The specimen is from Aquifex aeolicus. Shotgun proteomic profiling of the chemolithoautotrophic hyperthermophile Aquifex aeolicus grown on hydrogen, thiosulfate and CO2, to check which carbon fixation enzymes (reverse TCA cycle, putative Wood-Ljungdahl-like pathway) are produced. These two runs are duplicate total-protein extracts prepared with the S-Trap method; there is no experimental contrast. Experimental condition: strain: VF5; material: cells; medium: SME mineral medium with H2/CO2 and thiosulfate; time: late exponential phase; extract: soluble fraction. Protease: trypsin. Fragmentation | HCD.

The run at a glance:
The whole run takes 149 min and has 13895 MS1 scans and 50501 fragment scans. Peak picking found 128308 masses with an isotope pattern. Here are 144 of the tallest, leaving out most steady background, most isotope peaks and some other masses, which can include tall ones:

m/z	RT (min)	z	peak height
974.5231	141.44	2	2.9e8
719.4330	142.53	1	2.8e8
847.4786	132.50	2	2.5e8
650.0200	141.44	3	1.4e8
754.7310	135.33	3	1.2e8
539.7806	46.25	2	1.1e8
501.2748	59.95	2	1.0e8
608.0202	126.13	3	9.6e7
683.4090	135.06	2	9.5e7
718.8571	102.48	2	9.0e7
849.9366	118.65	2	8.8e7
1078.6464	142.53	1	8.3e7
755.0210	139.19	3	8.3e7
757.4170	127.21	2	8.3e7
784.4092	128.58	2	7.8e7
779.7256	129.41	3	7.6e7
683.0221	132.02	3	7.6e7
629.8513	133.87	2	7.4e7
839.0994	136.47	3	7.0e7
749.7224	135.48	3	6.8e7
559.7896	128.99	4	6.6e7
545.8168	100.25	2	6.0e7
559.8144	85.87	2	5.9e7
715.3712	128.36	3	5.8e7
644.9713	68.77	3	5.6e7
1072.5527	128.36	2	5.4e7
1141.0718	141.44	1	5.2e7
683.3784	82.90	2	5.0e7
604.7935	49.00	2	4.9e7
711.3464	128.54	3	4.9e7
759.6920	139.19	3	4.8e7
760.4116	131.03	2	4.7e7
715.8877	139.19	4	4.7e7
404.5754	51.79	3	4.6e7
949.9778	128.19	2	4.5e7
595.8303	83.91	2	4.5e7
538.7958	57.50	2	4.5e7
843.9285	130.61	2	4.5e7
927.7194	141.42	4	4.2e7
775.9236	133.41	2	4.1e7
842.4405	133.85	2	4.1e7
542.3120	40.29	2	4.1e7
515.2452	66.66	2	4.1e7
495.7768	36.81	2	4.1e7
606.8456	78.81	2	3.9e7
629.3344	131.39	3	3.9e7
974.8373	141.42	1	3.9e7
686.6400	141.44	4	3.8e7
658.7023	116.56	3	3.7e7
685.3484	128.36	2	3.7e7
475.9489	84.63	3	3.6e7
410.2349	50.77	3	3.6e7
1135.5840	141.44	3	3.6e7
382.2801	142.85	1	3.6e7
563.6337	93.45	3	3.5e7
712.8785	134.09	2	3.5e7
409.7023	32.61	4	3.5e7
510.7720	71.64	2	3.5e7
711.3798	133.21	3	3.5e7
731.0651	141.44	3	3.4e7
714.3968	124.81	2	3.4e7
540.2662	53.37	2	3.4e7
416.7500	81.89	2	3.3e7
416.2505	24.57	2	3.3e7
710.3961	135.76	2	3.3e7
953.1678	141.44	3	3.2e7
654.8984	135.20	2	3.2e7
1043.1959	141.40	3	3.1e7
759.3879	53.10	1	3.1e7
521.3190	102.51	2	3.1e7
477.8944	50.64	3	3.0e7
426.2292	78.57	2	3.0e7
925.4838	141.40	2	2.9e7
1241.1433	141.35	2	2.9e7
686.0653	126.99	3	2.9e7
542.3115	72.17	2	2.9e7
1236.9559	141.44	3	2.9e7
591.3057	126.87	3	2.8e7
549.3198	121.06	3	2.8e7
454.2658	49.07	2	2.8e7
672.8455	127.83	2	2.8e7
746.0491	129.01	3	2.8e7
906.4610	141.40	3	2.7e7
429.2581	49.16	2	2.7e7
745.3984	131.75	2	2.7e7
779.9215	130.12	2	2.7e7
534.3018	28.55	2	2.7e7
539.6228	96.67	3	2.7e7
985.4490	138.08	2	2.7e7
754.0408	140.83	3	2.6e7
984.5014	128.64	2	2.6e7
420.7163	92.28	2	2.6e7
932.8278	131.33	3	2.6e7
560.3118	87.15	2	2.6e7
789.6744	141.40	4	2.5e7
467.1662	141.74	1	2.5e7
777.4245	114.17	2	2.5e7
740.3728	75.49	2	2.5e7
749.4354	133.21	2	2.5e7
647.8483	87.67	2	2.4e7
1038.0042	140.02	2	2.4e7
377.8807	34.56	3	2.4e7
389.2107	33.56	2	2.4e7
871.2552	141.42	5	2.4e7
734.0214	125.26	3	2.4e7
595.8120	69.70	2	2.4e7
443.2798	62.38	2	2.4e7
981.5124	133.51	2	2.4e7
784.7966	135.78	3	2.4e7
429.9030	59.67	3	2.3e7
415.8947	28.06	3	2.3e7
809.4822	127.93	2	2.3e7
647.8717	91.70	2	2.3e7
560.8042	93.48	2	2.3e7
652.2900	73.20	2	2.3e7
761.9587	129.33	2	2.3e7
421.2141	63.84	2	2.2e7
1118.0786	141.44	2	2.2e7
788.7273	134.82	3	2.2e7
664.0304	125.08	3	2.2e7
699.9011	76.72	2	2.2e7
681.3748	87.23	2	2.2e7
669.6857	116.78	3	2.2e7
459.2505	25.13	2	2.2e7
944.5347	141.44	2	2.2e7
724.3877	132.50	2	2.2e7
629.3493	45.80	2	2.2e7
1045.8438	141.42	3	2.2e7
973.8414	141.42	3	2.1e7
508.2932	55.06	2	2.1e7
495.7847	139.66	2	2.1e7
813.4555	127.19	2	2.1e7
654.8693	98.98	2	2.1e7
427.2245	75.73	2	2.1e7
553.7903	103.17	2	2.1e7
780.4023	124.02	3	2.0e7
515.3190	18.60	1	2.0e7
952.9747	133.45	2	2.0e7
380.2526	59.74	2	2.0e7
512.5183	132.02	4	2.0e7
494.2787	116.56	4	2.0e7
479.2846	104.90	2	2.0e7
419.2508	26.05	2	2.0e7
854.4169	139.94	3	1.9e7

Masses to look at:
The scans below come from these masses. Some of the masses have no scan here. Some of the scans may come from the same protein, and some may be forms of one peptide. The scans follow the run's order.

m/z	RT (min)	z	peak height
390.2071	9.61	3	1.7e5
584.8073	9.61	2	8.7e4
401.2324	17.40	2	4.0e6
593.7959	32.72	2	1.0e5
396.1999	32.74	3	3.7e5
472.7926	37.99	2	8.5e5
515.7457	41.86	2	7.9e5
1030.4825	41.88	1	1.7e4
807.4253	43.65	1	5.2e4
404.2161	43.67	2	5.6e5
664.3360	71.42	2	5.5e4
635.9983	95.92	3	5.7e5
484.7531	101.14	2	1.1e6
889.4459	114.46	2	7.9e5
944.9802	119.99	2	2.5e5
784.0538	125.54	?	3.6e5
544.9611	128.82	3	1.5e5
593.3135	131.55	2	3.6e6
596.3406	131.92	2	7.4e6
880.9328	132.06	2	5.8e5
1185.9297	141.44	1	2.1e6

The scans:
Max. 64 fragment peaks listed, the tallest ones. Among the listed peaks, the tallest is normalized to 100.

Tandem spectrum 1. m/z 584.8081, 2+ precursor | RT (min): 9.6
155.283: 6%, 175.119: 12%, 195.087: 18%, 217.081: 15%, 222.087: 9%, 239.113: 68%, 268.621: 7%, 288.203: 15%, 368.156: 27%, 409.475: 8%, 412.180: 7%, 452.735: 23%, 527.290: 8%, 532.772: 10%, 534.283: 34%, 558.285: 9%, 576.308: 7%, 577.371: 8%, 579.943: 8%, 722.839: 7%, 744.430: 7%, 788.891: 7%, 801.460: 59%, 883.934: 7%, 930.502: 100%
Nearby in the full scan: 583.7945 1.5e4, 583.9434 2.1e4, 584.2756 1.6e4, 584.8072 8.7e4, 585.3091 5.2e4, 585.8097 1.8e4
Matched peaks:
175.12  y1 +R
288.20  y2 +I
744.43  y6
801.46  y7 +G
930.50  y8 +E
534.28  y9++ +H
239.11  b2 +TH
368.16  b3 +E
Best match: THEGAQKEIR 99%
Protein: Flavin-dependent thymidylate synthase (thyX, O66883)

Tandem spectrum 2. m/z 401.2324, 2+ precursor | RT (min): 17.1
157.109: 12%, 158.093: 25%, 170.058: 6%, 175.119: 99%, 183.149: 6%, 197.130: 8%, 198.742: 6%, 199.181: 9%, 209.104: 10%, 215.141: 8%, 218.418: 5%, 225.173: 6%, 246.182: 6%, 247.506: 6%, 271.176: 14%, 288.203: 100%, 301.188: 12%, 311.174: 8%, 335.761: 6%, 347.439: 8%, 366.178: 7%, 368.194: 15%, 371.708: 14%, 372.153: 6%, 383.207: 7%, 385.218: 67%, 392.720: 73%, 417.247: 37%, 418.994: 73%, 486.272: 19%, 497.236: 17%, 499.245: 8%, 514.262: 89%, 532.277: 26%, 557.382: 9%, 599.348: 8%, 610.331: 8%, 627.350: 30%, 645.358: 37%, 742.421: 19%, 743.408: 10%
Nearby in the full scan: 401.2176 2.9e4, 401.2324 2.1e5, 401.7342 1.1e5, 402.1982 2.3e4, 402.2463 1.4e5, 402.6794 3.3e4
Matched peaks:
175.12  y1 +R
288.20  y2 +I
417.25  y3 +E
385.22  b4
514.26  b5 +E
627.35  b6 +I
157.11  y1-H2O
158.09  y1-NH3
271.18  y2-NH3
368.19  b4-NH3
497.24  b5-NH3
599.35  a6
392.72  precursor-NH3++
Best match: GAQKEIR 65%; another sequence or form 35%
Protein: Flavin-dependent thymidylate synthase (thyX, O66883), if the peptide is right

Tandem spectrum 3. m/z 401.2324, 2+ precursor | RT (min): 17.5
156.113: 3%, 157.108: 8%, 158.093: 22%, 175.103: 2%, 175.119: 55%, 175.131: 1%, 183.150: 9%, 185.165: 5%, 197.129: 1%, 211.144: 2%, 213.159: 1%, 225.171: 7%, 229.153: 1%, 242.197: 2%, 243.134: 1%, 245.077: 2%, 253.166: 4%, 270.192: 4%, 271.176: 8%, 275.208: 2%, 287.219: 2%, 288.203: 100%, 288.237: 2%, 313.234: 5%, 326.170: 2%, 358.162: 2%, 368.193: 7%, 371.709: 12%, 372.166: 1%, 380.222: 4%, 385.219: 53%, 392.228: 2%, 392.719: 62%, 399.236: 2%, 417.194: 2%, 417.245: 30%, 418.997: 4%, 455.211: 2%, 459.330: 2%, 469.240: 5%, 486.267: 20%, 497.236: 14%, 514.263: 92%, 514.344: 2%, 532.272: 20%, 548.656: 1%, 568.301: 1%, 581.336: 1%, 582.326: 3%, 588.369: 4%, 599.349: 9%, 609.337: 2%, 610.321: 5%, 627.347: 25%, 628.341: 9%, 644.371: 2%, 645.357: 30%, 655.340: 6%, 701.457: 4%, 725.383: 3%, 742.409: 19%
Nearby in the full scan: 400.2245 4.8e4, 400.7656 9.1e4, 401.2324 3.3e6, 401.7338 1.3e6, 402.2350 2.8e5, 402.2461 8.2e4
Matched peaks:
175.12  y1 +R
288.20  y2 +I
417.25  y3 +E
385.22  b4
514.26  b5 +E
627.35  b6 +I
157.11  y1-H2O
158.09  y1-NH3
270.19  y2-H2O
271.18  y2-NH3
399.24  y3-H2O
368.19  b4-NH3
497.24  b5-NH3
609.34  b6-H2O
610.32  b6-NH3
486.27  a5
599.35  a6
392.23  precursor-H2O++
392.72  precursor-NH3++
243.13  internal EI
Best match: GAQKEIR 55%; another sequence or form 45%
Protein: Flavin-dependent thymidylate synthase (thyX, O66883), if the peptide is right

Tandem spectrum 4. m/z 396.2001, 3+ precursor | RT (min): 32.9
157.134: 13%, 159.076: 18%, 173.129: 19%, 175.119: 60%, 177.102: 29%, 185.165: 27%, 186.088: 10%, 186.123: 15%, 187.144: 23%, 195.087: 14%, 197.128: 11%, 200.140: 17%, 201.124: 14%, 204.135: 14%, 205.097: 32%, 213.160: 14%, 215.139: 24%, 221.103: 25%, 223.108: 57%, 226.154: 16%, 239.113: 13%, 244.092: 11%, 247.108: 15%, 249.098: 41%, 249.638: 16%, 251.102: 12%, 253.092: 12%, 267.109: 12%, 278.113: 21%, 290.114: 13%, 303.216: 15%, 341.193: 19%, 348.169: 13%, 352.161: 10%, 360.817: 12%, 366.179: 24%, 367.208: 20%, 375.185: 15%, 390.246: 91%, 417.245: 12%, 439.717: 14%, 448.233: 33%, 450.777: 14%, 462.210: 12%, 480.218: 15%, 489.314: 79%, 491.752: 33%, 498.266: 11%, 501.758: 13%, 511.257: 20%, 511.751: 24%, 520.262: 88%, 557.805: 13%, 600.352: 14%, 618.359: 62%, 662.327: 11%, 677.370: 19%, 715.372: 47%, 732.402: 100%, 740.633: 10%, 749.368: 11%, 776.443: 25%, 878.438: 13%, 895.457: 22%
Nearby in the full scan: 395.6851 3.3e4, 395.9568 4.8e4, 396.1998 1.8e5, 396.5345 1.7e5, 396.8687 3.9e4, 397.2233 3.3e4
Matched peaks:
175.12  y1 +R
303.22  y2 +K
390.25  y3 +S
489.31  y4 +V
618.36  y5 +E
732.40  y6 +N
895.46  y7 +Y
448.23  y7++
491.75  y8++ +S
520.26  y9++ +G
205.10  b2 +FG
600.35  y5-H2O
715.37  y6-NH3
878.44  y7-NH3
439.72  y7-NH3++
511.26  y9-H2O++
511.75  y9-NH3++
177.10  a2
223.11  internal SY-CO
244.09  internal NE
251.10  internal SY
278.11  internal YN
Best match: FGSYNEVSKR 99%
Protein: Flavin-dependent thymidylate synthase (thyX, O66883)

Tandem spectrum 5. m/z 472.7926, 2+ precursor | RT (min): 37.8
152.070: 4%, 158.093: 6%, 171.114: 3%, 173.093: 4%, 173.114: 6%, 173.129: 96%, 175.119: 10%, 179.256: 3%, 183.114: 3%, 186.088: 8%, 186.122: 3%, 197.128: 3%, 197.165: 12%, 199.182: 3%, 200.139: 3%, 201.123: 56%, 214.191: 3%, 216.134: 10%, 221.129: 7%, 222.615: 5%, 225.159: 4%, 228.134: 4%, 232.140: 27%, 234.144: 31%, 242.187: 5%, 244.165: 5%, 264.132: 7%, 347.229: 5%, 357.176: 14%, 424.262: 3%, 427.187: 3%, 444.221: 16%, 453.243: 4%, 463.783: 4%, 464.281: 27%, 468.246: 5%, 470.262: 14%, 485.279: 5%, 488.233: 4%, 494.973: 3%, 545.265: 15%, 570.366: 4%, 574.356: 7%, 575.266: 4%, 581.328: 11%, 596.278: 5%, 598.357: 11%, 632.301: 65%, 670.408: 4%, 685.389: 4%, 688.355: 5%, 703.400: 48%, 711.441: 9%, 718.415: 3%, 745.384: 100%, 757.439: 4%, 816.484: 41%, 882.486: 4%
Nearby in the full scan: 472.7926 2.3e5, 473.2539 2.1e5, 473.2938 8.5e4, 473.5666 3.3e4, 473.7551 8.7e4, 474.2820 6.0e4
Matched peaks:
234.14  y2 +SK
347.23  y3 +I
574.36  y5 +NL
703.40  y6 +E
816.48  y7 +I
242.19  b2 +KI
598.36  b5 +ENL
711.44  b6 +I
216.13  y2-H2O
685.39  y6-H2O
225.16  b2-NH3
468.25  b4-NH3
581.33  b5-NH3
214.19  a2
570.37  a5
463.78  precursor-H2O++
464.28  precursor-NH3++
357.18  internal IEN
470.26  internal IENL
Best match: KIENLISK 99%
Protein: Flavin-dependent thymidylate synthase (thyX, O66883)
Looks chimeric with: TVISTPDGR (2+, m/z 473.25): y1 175.12, b2 201.12, y2 232.14, y4 444.22, y5 545.27, y6 632.30, y7 745.38

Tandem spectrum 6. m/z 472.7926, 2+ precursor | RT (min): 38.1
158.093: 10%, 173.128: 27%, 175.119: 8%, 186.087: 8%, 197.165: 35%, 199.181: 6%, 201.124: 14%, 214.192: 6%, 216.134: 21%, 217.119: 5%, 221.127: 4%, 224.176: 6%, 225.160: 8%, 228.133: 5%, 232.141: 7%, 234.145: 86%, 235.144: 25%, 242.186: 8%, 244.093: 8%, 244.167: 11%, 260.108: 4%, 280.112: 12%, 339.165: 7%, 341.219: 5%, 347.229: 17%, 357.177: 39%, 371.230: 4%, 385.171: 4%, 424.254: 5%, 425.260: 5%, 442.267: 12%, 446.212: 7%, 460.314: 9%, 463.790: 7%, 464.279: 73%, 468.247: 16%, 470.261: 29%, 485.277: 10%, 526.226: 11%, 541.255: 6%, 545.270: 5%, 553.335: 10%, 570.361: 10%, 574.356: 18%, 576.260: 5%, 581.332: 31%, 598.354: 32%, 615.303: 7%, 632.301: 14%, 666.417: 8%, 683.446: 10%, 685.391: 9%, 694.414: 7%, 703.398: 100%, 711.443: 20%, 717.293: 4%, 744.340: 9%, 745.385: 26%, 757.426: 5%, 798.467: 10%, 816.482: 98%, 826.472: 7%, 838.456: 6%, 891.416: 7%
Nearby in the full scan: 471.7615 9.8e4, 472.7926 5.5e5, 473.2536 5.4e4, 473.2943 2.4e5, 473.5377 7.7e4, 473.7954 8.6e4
Same precursor as scan 5 and at about the same time. Shared peaks include scan 5's b2, b5, b6, y2, y3, y5, y6 and y7.
Matched peaks:
234.15  y2 +SK
347.23  y3 +I
460.31  y4 +L
574.36  y5 +N
703.40  y6 +E
816.48  y7 +I
242.19  b2 +KI
371.23  b3 +E
485.28  b4 +N
598.35  b5 +L
711.44  b6 +I
798.47  b7 +S
216.13  y2-H2O
217.12  y2-NH3
685.39  y6-H2O
224.18  b2-H2O
225.16  b2-NH3
468.25  b4-NH3
581.33  b5-NH3
694.41  b6-NH3
214.19  a2
570.36  a5
683.45  a6
463.79  precursor-H2O++
464.28  precursor-NH3++
173.13  internal IS-CO
201.12  internal IS
228.13  internal NL
244.09  internal EN
339.17  internal IEN-H2O
341.22  internal NLI
357.18  internal IEN
470.26  internal IENL
Best match: KIENLISK 99%
Protein: Flavin-dependent thymidylate synthase (thyX, O66883)

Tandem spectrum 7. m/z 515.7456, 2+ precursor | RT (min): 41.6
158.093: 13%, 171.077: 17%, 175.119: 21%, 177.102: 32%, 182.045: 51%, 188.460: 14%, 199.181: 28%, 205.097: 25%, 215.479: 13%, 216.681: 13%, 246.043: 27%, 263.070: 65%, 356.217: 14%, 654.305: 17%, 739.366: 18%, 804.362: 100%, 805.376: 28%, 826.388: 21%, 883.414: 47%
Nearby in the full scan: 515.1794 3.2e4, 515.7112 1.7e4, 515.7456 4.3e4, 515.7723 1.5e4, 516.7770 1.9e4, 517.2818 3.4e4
Matched peaks:
739.37  y6
826.39  y7 +S
883.41  y8 +G
205.10  b2 +FG
177.10  a2
Best match: FGSYNEVSK 90%
Protein: Flavin-dependent thymidylate synthase (thyX, O66883)

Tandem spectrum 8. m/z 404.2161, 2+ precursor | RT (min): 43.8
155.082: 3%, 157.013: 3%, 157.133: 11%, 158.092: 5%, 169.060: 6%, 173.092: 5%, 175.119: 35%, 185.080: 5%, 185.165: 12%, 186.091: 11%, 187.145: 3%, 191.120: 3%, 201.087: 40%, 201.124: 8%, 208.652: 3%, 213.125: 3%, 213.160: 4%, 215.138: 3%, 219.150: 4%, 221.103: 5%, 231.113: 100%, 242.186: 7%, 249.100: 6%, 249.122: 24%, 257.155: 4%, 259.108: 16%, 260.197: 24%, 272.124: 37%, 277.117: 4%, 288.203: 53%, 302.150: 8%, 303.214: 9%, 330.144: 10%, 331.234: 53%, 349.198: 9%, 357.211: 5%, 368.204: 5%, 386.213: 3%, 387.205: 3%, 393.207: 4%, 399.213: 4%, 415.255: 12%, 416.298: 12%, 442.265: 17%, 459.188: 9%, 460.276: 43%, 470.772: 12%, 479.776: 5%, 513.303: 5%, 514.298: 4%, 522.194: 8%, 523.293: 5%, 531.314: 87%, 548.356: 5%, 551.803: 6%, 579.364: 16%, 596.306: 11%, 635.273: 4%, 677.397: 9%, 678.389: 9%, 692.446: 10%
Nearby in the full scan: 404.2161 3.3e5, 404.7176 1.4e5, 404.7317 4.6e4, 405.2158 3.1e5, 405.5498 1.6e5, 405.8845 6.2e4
Matched peaks:
260.20  y2 +IK
331.23  y3 +A
460.28  y4 +E
531.31  y5 +A
277.12  b2 +EF
242.19  y2-H2O
442.27  y4-H2O
513.30  y5-H2O
257.16  y5-H2O++
259.11  b2-H2O
330.14  b3-H2O
459.19  b4-H2O
249.12  a2
272.12  internal AEA
Best match: EFAEAIK 99%
Protein: Flavin-dependent thymidylate synthase (thyX, O66883)

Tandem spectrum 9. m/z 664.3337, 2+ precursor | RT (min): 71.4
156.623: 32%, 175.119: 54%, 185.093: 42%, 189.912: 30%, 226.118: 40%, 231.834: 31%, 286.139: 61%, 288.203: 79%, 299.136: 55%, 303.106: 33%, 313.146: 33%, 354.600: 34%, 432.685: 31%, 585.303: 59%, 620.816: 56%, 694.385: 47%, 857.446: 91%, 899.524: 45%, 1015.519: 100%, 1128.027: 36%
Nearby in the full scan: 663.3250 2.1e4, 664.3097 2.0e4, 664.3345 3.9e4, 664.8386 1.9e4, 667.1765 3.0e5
Matched peaks:
175.12  y1 +R
694.39  y6
857.45  y7 +Y
1015.52  y9 +SA
620.82  y11++ +PQ
185.09  b2 +SP
313.15  b3 +Q
226.12  internal PQ
Best match: SPQSAYLYGSVR 99%
Protein: Flagellar L-ring protein (flgH, O67609)

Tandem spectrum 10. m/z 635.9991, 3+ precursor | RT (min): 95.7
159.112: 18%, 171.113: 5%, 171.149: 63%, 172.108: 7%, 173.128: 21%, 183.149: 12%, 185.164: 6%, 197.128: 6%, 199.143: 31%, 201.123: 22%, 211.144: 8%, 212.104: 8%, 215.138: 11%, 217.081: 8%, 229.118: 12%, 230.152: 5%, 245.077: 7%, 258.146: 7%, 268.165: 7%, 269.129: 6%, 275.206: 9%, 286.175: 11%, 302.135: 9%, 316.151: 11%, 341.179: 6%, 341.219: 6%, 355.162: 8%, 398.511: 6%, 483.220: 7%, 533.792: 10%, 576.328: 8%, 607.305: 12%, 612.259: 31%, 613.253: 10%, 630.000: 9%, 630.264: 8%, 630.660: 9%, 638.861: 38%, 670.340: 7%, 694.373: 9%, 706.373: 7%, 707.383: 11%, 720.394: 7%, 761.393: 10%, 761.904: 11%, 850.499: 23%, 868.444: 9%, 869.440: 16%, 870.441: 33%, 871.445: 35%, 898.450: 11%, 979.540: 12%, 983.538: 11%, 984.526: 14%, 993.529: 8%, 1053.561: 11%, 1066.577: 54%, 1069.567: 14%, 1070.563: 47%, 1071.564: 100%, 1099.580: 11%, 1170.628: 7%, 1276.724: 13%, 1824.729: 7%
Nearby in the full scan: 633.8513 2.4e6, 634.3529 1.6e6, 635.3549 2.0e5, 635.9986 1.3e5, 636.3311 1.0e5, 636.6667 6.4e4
Matched peaks:
275.21  y2 +KK
850.50  y7
979.54  y8 +E
1066.58  y9 +S
533.79  y9++
1276.72  y11 +PI
638.86  y11++
630.26  b6
694.37  y12-H2O++
269.13  b3-H2O
483.22  b5-H2O
612.26  b6-H2O
613.25  b6-NH3
871.45  b16-H2O++
172.11  a2
630.00  precursor-H2O+++
258.15  internal ASV
302.14  internal SVD
316.15  internal SEV
Best match: QASVDEPISESEVFIKK 90%
Protein: Flavin-dependent thymidylate synthase (thyX, O66883)

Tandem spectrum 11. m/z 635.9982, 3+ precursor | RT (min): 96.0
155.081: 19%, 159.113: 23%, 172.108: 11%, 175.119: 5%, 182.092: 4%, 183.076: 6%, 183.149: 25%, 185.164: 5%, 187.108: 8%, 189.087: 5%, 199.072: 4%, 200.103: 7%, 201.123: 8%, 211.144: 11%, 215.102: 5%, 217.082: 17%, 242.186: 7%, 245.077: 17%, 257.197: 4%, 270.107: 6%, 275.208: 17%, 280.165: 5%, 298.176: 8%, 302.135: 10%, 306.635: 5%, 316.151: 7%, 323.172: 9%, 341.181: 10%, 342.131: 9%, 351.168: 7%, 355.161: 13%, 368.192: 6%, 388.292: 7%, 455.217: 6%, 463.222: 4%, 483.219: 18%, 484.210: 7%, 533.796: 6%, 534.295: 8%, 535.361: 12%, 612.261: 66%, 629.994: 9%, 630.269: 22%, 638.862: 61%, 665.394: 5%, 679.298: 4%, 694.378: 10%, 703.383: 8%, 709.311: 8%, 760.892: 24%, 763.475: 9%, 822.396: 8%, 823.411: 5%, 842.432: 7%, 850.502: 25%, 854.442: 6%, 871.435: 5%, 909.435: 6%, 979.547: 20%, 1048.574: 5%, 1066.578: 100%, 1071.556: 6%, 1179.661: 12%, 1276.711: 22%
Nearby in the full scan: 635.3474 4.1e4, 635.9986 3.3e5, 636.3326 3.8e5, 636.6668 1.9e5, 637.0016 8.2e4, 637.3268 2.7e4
Same precursor as scan 10 and at about the same time. Shared peaks include scan 10's b6, y2, y7, y8, y9, y9++, y11 and y11++.
Matched peaks:
275.21  y2 +KK
388.29  y3 +I
535.36  y4 +F
763.48  y6 +EV
850.50  y7 +S
979.55  y8 +E
1066.58  y9 +S
533.80  y9++
1179.66  y10 +I
1276.71  y11 +P
638.86  y11++
703.38  y12++ +E
760.89  y13++ +D
200.10  b2 +QA
630.27  b6
257.20  y2-H2O
1048.57  y9-H2O
694.38  y12-H2O++
182.09  b2-H2O
183.08  b2-NH3
270.11  b3-NH3
368.19  b4-H2O
483.22  b5-H2O
612.26  b6-H2O
709.31  b7-H2O
822.40  b8-H2O
909.44  b9-H2O
871.44  b16-H2O++
172.11  a2
629.99  precursor-H2O+++
159.11  internal SV-CO
183.15  internal PI-CO
187.11  internal SV
189.09  internal SE-CO
199.07  internal SE-H2O
201.12  internal IS
211.14  internal PI
215.10  internal VD
217.08  internal SE
242.19  internal IK
245.08  internal DE
280.17  internal PIS-H2O
298.18  internal PIS
302.14  internal SVD
316.15  internal SEV
342.13  internal DEP
455.22  internal DEPI
463.22  internal SEVF
534.30  y9++ 13C
Best match: QASVDEPISESEVFIKK 99%
Protein: Flavin-dependent thymidylate synthase (thyX, O66883)

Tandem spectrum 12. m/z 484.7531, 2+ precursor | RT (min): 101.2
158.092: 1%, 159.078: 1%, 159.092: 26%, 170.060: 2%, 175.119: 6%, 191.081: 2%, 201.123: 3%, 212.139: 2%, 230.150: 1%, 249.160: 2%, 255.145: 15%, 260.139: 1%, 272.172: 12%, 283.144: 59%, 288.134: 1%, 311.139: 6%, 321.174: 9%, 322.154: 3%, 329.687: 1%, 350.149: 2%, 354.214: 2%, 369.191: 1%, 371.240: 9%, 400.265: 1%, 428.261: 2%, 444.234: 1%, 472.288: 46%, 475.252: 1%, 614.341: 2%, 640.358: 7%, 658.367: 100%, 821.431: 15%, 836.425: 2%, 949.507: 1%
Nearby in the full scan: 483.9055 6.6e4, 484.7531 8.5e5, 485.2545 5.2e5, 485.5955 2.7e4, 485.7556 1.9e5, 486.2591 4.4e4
Matched peaks:
175.12  y1 +R
272.17  y2 +P
371.24  y3 +V
472.29  y4 +T
658.37  y5 +W
329.69  y5++
821.43  y6 +Y
311.14  b2 +FY
158.09  y1-NH3
255.15  y2-NH3
354.21  y3-NH3
640.36  y5-H2O
321.17  y5-NH3++
283.14  a2
201.12  internal TV
260.14  internal WT-CO
288.13  internal WT
322.15  internal YW-CO
350.15  internal YW
159.09  W immonium
Best match: FYWTVPR 99%
Protein: Flavin-dependent thymidylate synthase (thyX, O66883)

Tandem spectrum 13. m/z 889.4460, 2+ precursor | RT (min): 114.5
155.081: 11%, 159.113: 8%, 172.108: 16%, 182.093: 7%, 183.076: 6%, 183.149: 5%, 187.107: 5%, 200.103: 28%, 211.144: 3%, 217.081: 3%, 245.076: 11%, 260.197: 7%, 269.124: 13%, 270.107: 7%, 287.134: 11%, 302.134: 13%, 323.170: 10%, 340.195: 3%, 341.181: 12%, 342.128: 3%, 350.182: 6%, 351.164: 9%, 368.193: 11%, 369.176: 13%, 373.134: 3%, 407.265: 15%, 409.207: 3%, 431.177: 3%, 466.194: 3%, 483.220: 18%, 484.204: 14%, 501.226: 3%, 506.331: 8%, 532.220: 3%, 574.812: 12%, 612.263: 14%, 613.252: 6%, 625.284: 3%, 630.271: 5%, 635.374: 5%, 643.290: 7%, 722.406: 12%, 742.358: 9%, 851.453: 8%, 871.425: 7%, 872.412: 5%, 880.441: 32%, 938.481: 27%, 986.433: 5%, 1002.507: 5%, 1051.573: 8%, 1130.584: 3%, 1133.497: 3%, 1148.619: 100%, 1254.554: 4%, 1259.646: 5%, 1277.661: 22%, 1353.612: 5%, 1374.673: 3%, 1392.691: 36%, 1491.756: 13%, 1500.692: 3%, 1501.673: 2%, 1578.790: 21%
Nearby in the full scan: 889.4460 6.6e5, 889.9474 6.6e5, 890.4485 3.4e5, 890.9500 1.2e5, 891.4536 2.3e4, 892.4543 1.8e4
Against scan 11, the neutral mass is about 128.10 Da lighter. The peaks in common include that scan's b2 and b6. Shifted by that mass: scan 11's y3 to 260.20 (y2 here), y4 to 407.27 (y3 here), y6 to 635.37 (y5 here), y7 to 722.41 (y6 here), y8 to 851.45 (y7 here).
Matched peaks:
260.20  y2 +IK
407.27  y3 +F
506.33  y4 +V
635.37  y5 +E
722.41  y6 +S
851.45  y7 +E
938.48  y8 +S
1051.57  y9 +I
1148.62  y10 +P
574.81  y10++
1277.66  y11 +E
1392.69  y12 +D
1491.76  y13 +V
1578.79  y14 +S
200.10  b2 +QA
287.13  b3 +S
501.23  b5 +VD
630.27  b6 +E
1259.65  y11-H2O
1374.67  y12-H2O
182.09  b2-H2O
183.08  b2-NH3
269.12  b3-H2O
270.11  b3-NH3
368.19  b4-H2O
369.18  b4-NH3
483.22  b5-H2O
484.20  b5-NH3
612.26  b6-H2O
613.25  b6-NH3
1254.55  b12-H2O
1353.61  b13-H2O
1500.69  b14-H2O
1501.67  b14-NH3
172.11  a2
880.44  precursor-H2O++
159.11  internal SV-CO
183.15  internal PI-CO
187.11  internal SV
211.14  internal PI
217.08  internal SE
245.08  internal DE
302.13  internal SVD
342.13  internal DEP
431.18  internal SVDE
643.29  internal PISESE
Best match: QASVDEPISESEVFIK 99%
Protein: Flavin-dependent thymidylate synthase (thyX, O66883)

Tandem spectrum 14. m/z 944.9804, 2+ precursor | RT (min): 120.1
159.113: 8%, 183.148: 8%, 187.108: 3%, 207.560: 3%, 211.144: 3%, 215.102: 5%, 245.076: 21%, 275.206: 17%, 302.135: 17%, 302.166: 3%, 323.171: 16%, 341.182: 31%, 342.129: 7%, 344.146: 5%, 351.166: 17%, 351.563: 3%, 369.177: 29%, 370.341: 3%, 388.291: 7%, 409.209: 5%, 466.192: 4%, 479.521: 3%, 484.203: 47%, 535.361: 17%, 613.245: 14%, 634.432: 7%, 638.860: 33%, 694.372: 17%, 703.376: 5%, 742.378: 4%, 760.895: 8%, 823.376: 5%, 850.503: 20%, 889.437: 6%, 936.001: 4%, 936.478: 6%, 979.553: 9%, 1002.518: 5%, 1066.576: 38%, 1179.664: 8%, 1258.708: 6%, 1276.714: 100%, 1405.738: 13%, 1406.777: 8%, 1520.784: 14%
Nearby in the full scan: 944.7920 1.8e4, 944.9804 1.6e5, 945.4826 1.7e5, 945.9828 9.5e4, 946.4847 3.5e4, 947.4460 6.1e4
Relative to scan 11, this peptide measures about 17.03 Da lighter. Shared peaks include that scan's y7, y8, y9, y10, y11, y11++, y12++ and y13++. Shifted by that mass: scan 11's b6 to 613.25.
Matched peaks:
275.21  y2 +KK
388.29  y3 +I
535.36  y4 +F
634.43  y5 +V
850.50  y7 +SE
979.55  y8 +E
1066.58  y9 +S
1179.66  y10 +I
1276.71  y11 +P
638.86  y11++
703.38  y12++ +E
1520.78  y13 +D
760.90  y13++
369.18  b4
484.20  b5 +D
613.25  b6 +E
823.38  b8 +PI
1258.71  y11-H2O
694.37  y12-H2O++
351.17  b4-H2O
466.19  b5-H2O
341.18  a4
936.48  precursor-NH3++
159.11  internal SV-CO
183.15  internal PI-CO
187.11  internal SV
211.14  internal PI
215.10  internal VD
245.08  internal DE
302.14  internal SVD
342.13  internal DEP
344.15  internal VDE
Best match: (pyro)-QASVDEPISESEVFIKK 99%
Protein: Flavin-dependent thymidylate synthase (thyX, O66883)

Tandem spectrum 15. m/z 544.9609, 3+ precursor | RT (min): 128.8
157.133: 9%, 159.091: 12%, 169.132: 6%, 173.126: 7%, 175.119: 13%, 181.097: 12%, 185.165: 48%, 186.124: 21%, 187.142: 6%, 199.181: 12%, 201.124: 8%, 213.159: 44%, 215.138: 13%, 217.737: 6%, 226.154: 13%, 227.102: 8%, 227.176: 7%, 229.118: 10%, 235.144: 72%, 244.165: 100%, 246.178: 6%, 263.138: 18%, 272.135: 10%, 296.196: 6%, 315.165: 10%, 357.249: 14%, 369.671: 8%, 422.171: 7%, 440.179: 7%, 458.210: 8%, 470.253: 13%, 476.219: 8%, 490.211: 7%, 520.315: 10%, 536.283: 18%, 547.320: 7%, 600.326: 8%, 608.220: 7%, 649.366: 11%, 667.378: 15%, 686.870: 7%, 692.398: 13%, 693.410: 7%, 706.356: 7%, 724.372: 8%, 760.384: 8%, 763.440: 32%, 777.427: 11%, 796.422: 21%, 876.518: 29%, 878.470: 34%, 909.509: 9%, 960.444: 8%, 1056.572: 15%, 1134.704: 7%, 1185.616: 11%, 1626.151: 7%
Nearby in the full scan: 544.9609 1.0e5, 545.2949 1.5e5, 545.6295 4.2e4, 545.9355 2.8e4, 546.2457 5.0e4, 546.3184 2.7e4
Matched peaks:
244.17  y2 +PK
357.25  y3 +L
520.32  y4 +Y
667.38  y5 +F
796.42  y6 +E
909.51  y7 +L
1056.57  y8 +F
1185.62  y9 +E
263.14  b2 +YV
724.37  b6
226.15  y2-H2O
706.36  b6-H2O
235.14  a2
315.17  internal GKE
422.17  internal EFY-H2O
440.18  internal EFY
Best match: YVGKEFLEFYLPK 99%
Protein: Flavin-dependent thymidylate synthase (thyX, O66883)

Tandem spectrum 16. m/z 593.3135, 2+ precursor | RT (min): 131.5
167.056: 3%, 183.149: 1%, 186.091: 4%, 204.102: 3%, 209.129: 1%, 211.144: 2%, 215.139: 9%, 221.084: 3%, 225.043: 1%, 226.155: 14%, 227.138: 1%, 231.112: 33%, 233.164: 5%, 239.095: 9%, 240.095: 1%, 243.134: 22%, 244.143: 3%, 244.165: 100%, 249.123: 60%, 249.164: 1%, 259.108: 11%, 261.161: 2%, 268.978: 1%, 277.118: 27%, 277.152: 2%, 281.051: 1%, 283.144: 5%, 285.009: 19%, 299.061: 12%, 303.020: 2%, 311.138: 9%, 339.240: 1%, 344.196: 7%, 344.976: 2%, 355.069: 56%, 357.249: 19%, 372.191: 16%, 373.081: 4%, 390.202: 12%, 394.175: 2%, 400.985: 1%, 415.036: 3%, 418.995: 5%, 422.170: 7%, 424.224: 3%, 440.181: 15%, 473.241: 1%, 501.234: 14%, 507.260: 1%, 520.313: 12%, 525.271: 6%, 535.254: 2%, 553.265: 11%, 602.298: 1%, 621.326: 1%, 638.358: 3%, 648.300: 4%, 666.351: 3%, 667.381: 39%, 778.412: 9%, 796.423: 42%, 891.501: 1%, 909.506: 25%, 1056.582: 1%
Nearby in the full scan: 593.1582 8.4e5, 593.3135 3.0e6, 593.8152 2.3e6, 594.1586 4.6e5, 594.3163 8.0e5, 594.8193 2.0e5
Compared with scan 15, this peptide measures about 447.25 Da lighter. Shared peaks include scan 15's y2, y3, y4, y5, y6, y7 and y8. Shifted by that mass: scan 15's b6 to 277.12 (b2 here).
Matched peaks:
244.17  y2 +PK
357.25  y3 +L
520.31  y4 +Y
667.38  y5 +F
796.42  y6 +E
909.51  y7 +L
1056.58  y8 +F
277.12  b2 +EF
390.20  b3 +L
226.16  y2-H2O
227.14  y2-NH3
339.24  y3-H2O
778.41  y6-H2O
891.50  y7-H2O
259.11  b2-H2O
372.19  b3-H2O
501.23  b4-H2O
648.30  b5-H2O
249.12  a2
183.15  internal LP-CO
211.14  internal LP
215.14  internal LE-CO
233.16  internal FL-CO
243.13  internal LE
261.16  internal FL
277.15  internal YL
283.14  internal FY-CO
311.14  internal FY
422.17  internal EFY-H2O
424.22  internal FYL
440.18  internal EFY
553.27  internal LEFY
Best match: EFLEFYLPK 99%
Protein: Flavin-dependent thymidylate synthase (thyX, O66883)

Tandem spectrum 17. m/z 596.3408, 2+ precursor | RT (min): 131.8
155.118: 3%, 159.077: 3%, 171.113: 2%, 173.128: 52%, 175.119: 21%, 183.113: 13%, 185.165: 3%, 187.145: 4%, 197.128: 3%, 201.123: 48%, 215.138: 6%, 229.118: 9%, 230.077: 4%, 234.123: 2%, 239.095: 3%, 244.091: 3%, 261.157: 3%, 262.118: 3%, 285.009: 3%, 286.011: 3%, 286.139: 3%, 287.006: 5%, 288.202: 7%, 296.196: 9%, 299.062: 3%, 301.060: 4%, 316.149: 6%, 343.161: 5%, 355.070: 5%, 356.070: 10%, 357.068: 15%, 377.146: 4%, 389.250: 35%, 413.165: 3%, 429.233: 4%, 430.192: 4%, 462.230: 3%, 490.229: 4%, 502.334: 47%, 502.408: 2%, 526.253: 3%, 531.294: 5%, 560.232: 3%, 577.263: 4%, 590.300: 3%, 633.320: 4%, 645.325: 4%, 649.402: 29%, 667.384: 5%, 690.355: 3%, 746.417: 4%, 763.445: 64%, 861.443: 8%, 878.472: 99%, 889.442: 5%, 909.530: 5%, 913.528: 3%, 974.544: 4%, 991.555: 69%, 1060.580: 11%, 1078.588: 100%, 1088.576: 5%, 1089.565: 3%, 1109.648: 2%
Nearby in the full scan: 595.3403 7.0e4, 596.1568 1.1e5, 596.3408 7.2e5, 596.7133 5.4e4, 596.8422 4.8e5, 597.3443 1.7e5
Matched peaks:
175.12  y1 +R
288.20  y2 +L
389.25  y3 +T
502.33  y4 +I
649.40  y5 +F
763.45  y6 +N
878.47  y7 +D
991.56  y8 +L
1078.59  y9 +S
201.12  b2 +IS
429.23  b4 +LD
746.42  y6-NH3
861.44  y7-NH3
1060.58  y9-H2O
183.11  b2-H2O
296.20  b3-H2O
526.25  b5-NH3
173.13  a2
187.15  internal IT-CO
197.13  internal IT-H2O
215.14  internal IT
229.12  internal LD
230.08  internal DN
234.12  internal NF-CO
261.16  internal FI
262.12  internal NF
316.15  internal SLD
343.16  internal LDN
377.15  internal DNF
430.19  internal SLDN
490.23  internal LDNF
Best match: ISLDNFITLR 99%
Protein: Flavin-dependent thymidylate synthase (thyX, O66883)

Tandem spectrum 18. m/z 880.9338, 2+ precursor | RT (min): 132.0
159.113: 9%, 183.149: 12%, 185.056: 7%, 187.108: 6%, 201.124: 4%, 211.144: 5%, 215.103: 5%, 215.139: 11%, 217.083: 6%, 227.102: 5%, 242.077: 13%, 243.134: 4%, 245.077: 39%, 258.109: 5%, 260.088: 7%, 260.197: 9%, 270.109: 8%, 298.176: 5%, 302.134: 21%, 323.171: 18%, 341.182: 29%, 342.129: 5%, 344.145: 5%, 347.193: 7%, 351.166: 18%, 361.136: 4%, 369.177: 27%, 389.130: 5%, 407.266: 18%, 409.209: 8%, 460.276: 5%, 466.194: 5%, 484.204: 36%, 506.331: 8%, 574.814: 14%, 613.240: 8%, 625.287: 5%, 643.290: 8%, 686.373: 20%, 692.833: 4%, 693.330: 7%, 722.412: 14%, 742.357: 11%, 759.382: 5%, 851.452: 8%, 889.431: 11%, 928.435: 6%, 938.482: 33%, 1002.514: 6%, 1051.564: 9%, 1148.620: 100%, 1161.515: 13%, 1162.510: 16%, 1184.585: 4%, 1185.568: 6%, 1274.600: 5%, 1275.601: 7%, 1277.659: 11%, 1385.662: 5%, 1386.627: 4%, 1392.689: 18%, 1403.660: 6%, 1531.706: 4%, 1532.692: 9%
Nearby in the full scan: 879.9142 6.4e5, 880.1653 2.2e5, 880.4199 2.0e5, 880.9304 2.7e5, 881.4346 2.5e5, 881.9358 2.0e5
Compared with scan 13, this peptide measures about 17.02 Da lighter. Shared peaks include that scan's y6, y7, y8, y9, y10, y10++, y11 and y12. Shifted by that mass: scan 13's b3 to 270.11, b5 to 484.20, b6 to 613.24.
Matched peaks:
260.20  y2 +IK
407.27  y3 +F
506.33  y4 +V
722.41  y6 +SE
851.45  y7 +E
938.48  y8 +S
1051.56  y9 +I
1148.62  y10 +P
574.81  y10++
1277.66  y11 +E
1392.69  y12 +D
270.11  b3 +(pyro)-QAS
369.18  b4 +V
484.20  b5 +D
613.24  b6 +E
351.17  b4-H2O
466.19  b5-H2O
341.18  a4
159.11  internal SV-CO
183.15  internal PI-CO
187.11  internal SV
201.12  internal IS
211.14  internal PI
215.10  internal VD
217.08  internal SE
227.10  internal EP
245.08  internal DE
298.18  internal PIS
302.13  internal SVD
342.13  internal DEP
344.15  internal VDE
643.29  internal PISESE
Best match: (pyro)-QASVDEPISESEVFIK 99%
Protein: Flavin-dependent thymidylate synthase (thyX, O66883)

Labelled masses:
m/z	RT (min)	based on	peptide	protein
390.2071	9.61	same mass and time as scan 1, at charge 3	THEGAQKEIR	thyX
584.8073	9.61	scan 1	THEGAQKEIR	thyX
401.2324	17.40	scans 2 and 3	GAQKEIR (uncertain)	thyX, if the peptide is right
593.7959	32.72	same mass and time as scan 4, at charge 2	FGSYNEVSKR	thyX
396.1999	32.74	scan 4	FGSYNEVSKR	thyX
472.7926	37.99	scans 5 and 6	KIENLISK	thyX
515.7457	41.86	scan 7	FGSYNEVSK	thyX
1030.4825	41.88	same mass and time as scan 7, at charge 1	FGSYNEVSK	thyX
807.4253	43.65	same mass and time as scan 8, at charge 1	EFAEAIK	thyX
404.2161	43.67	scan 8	EFAEAIK	thyX
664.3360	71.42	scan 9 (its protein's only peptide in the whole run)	SPQSAYLYGSVR	flgH (rests on one peptide)
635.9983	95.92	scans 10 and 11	QASVDEPISESEVFIKK	thyX
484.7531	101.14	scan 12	FYWTVPR	thyX
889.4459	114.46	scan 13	QASVDEPISESEVFIK	thyX
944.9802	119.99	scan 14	(pyro)-QASVDEPISESEVFIKK	thyX
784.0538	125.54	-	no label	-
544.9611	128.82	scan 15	YVGKEFLEFYLPK	thyX
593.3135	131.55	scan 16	EFLEFYLPK	thyX
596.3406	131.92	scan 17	ISLDNFITLR	thyX
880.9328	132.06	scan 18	(pyro)-QASVDEPISESEVFIK	thyX
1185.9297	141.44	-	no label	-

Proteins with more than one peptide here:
- Scans 1, 4, 5, 6, 7, 8, 10, 11, 12, 13, 14, 15, 16, 17 and 18: 11 peptides of Flavin-dependent thymidylate synthase (thyX, O66883). These scans cover residues 184-206, 217-240 and 270-303 of its 317 residues. Scans 2 and 3 may belong here too.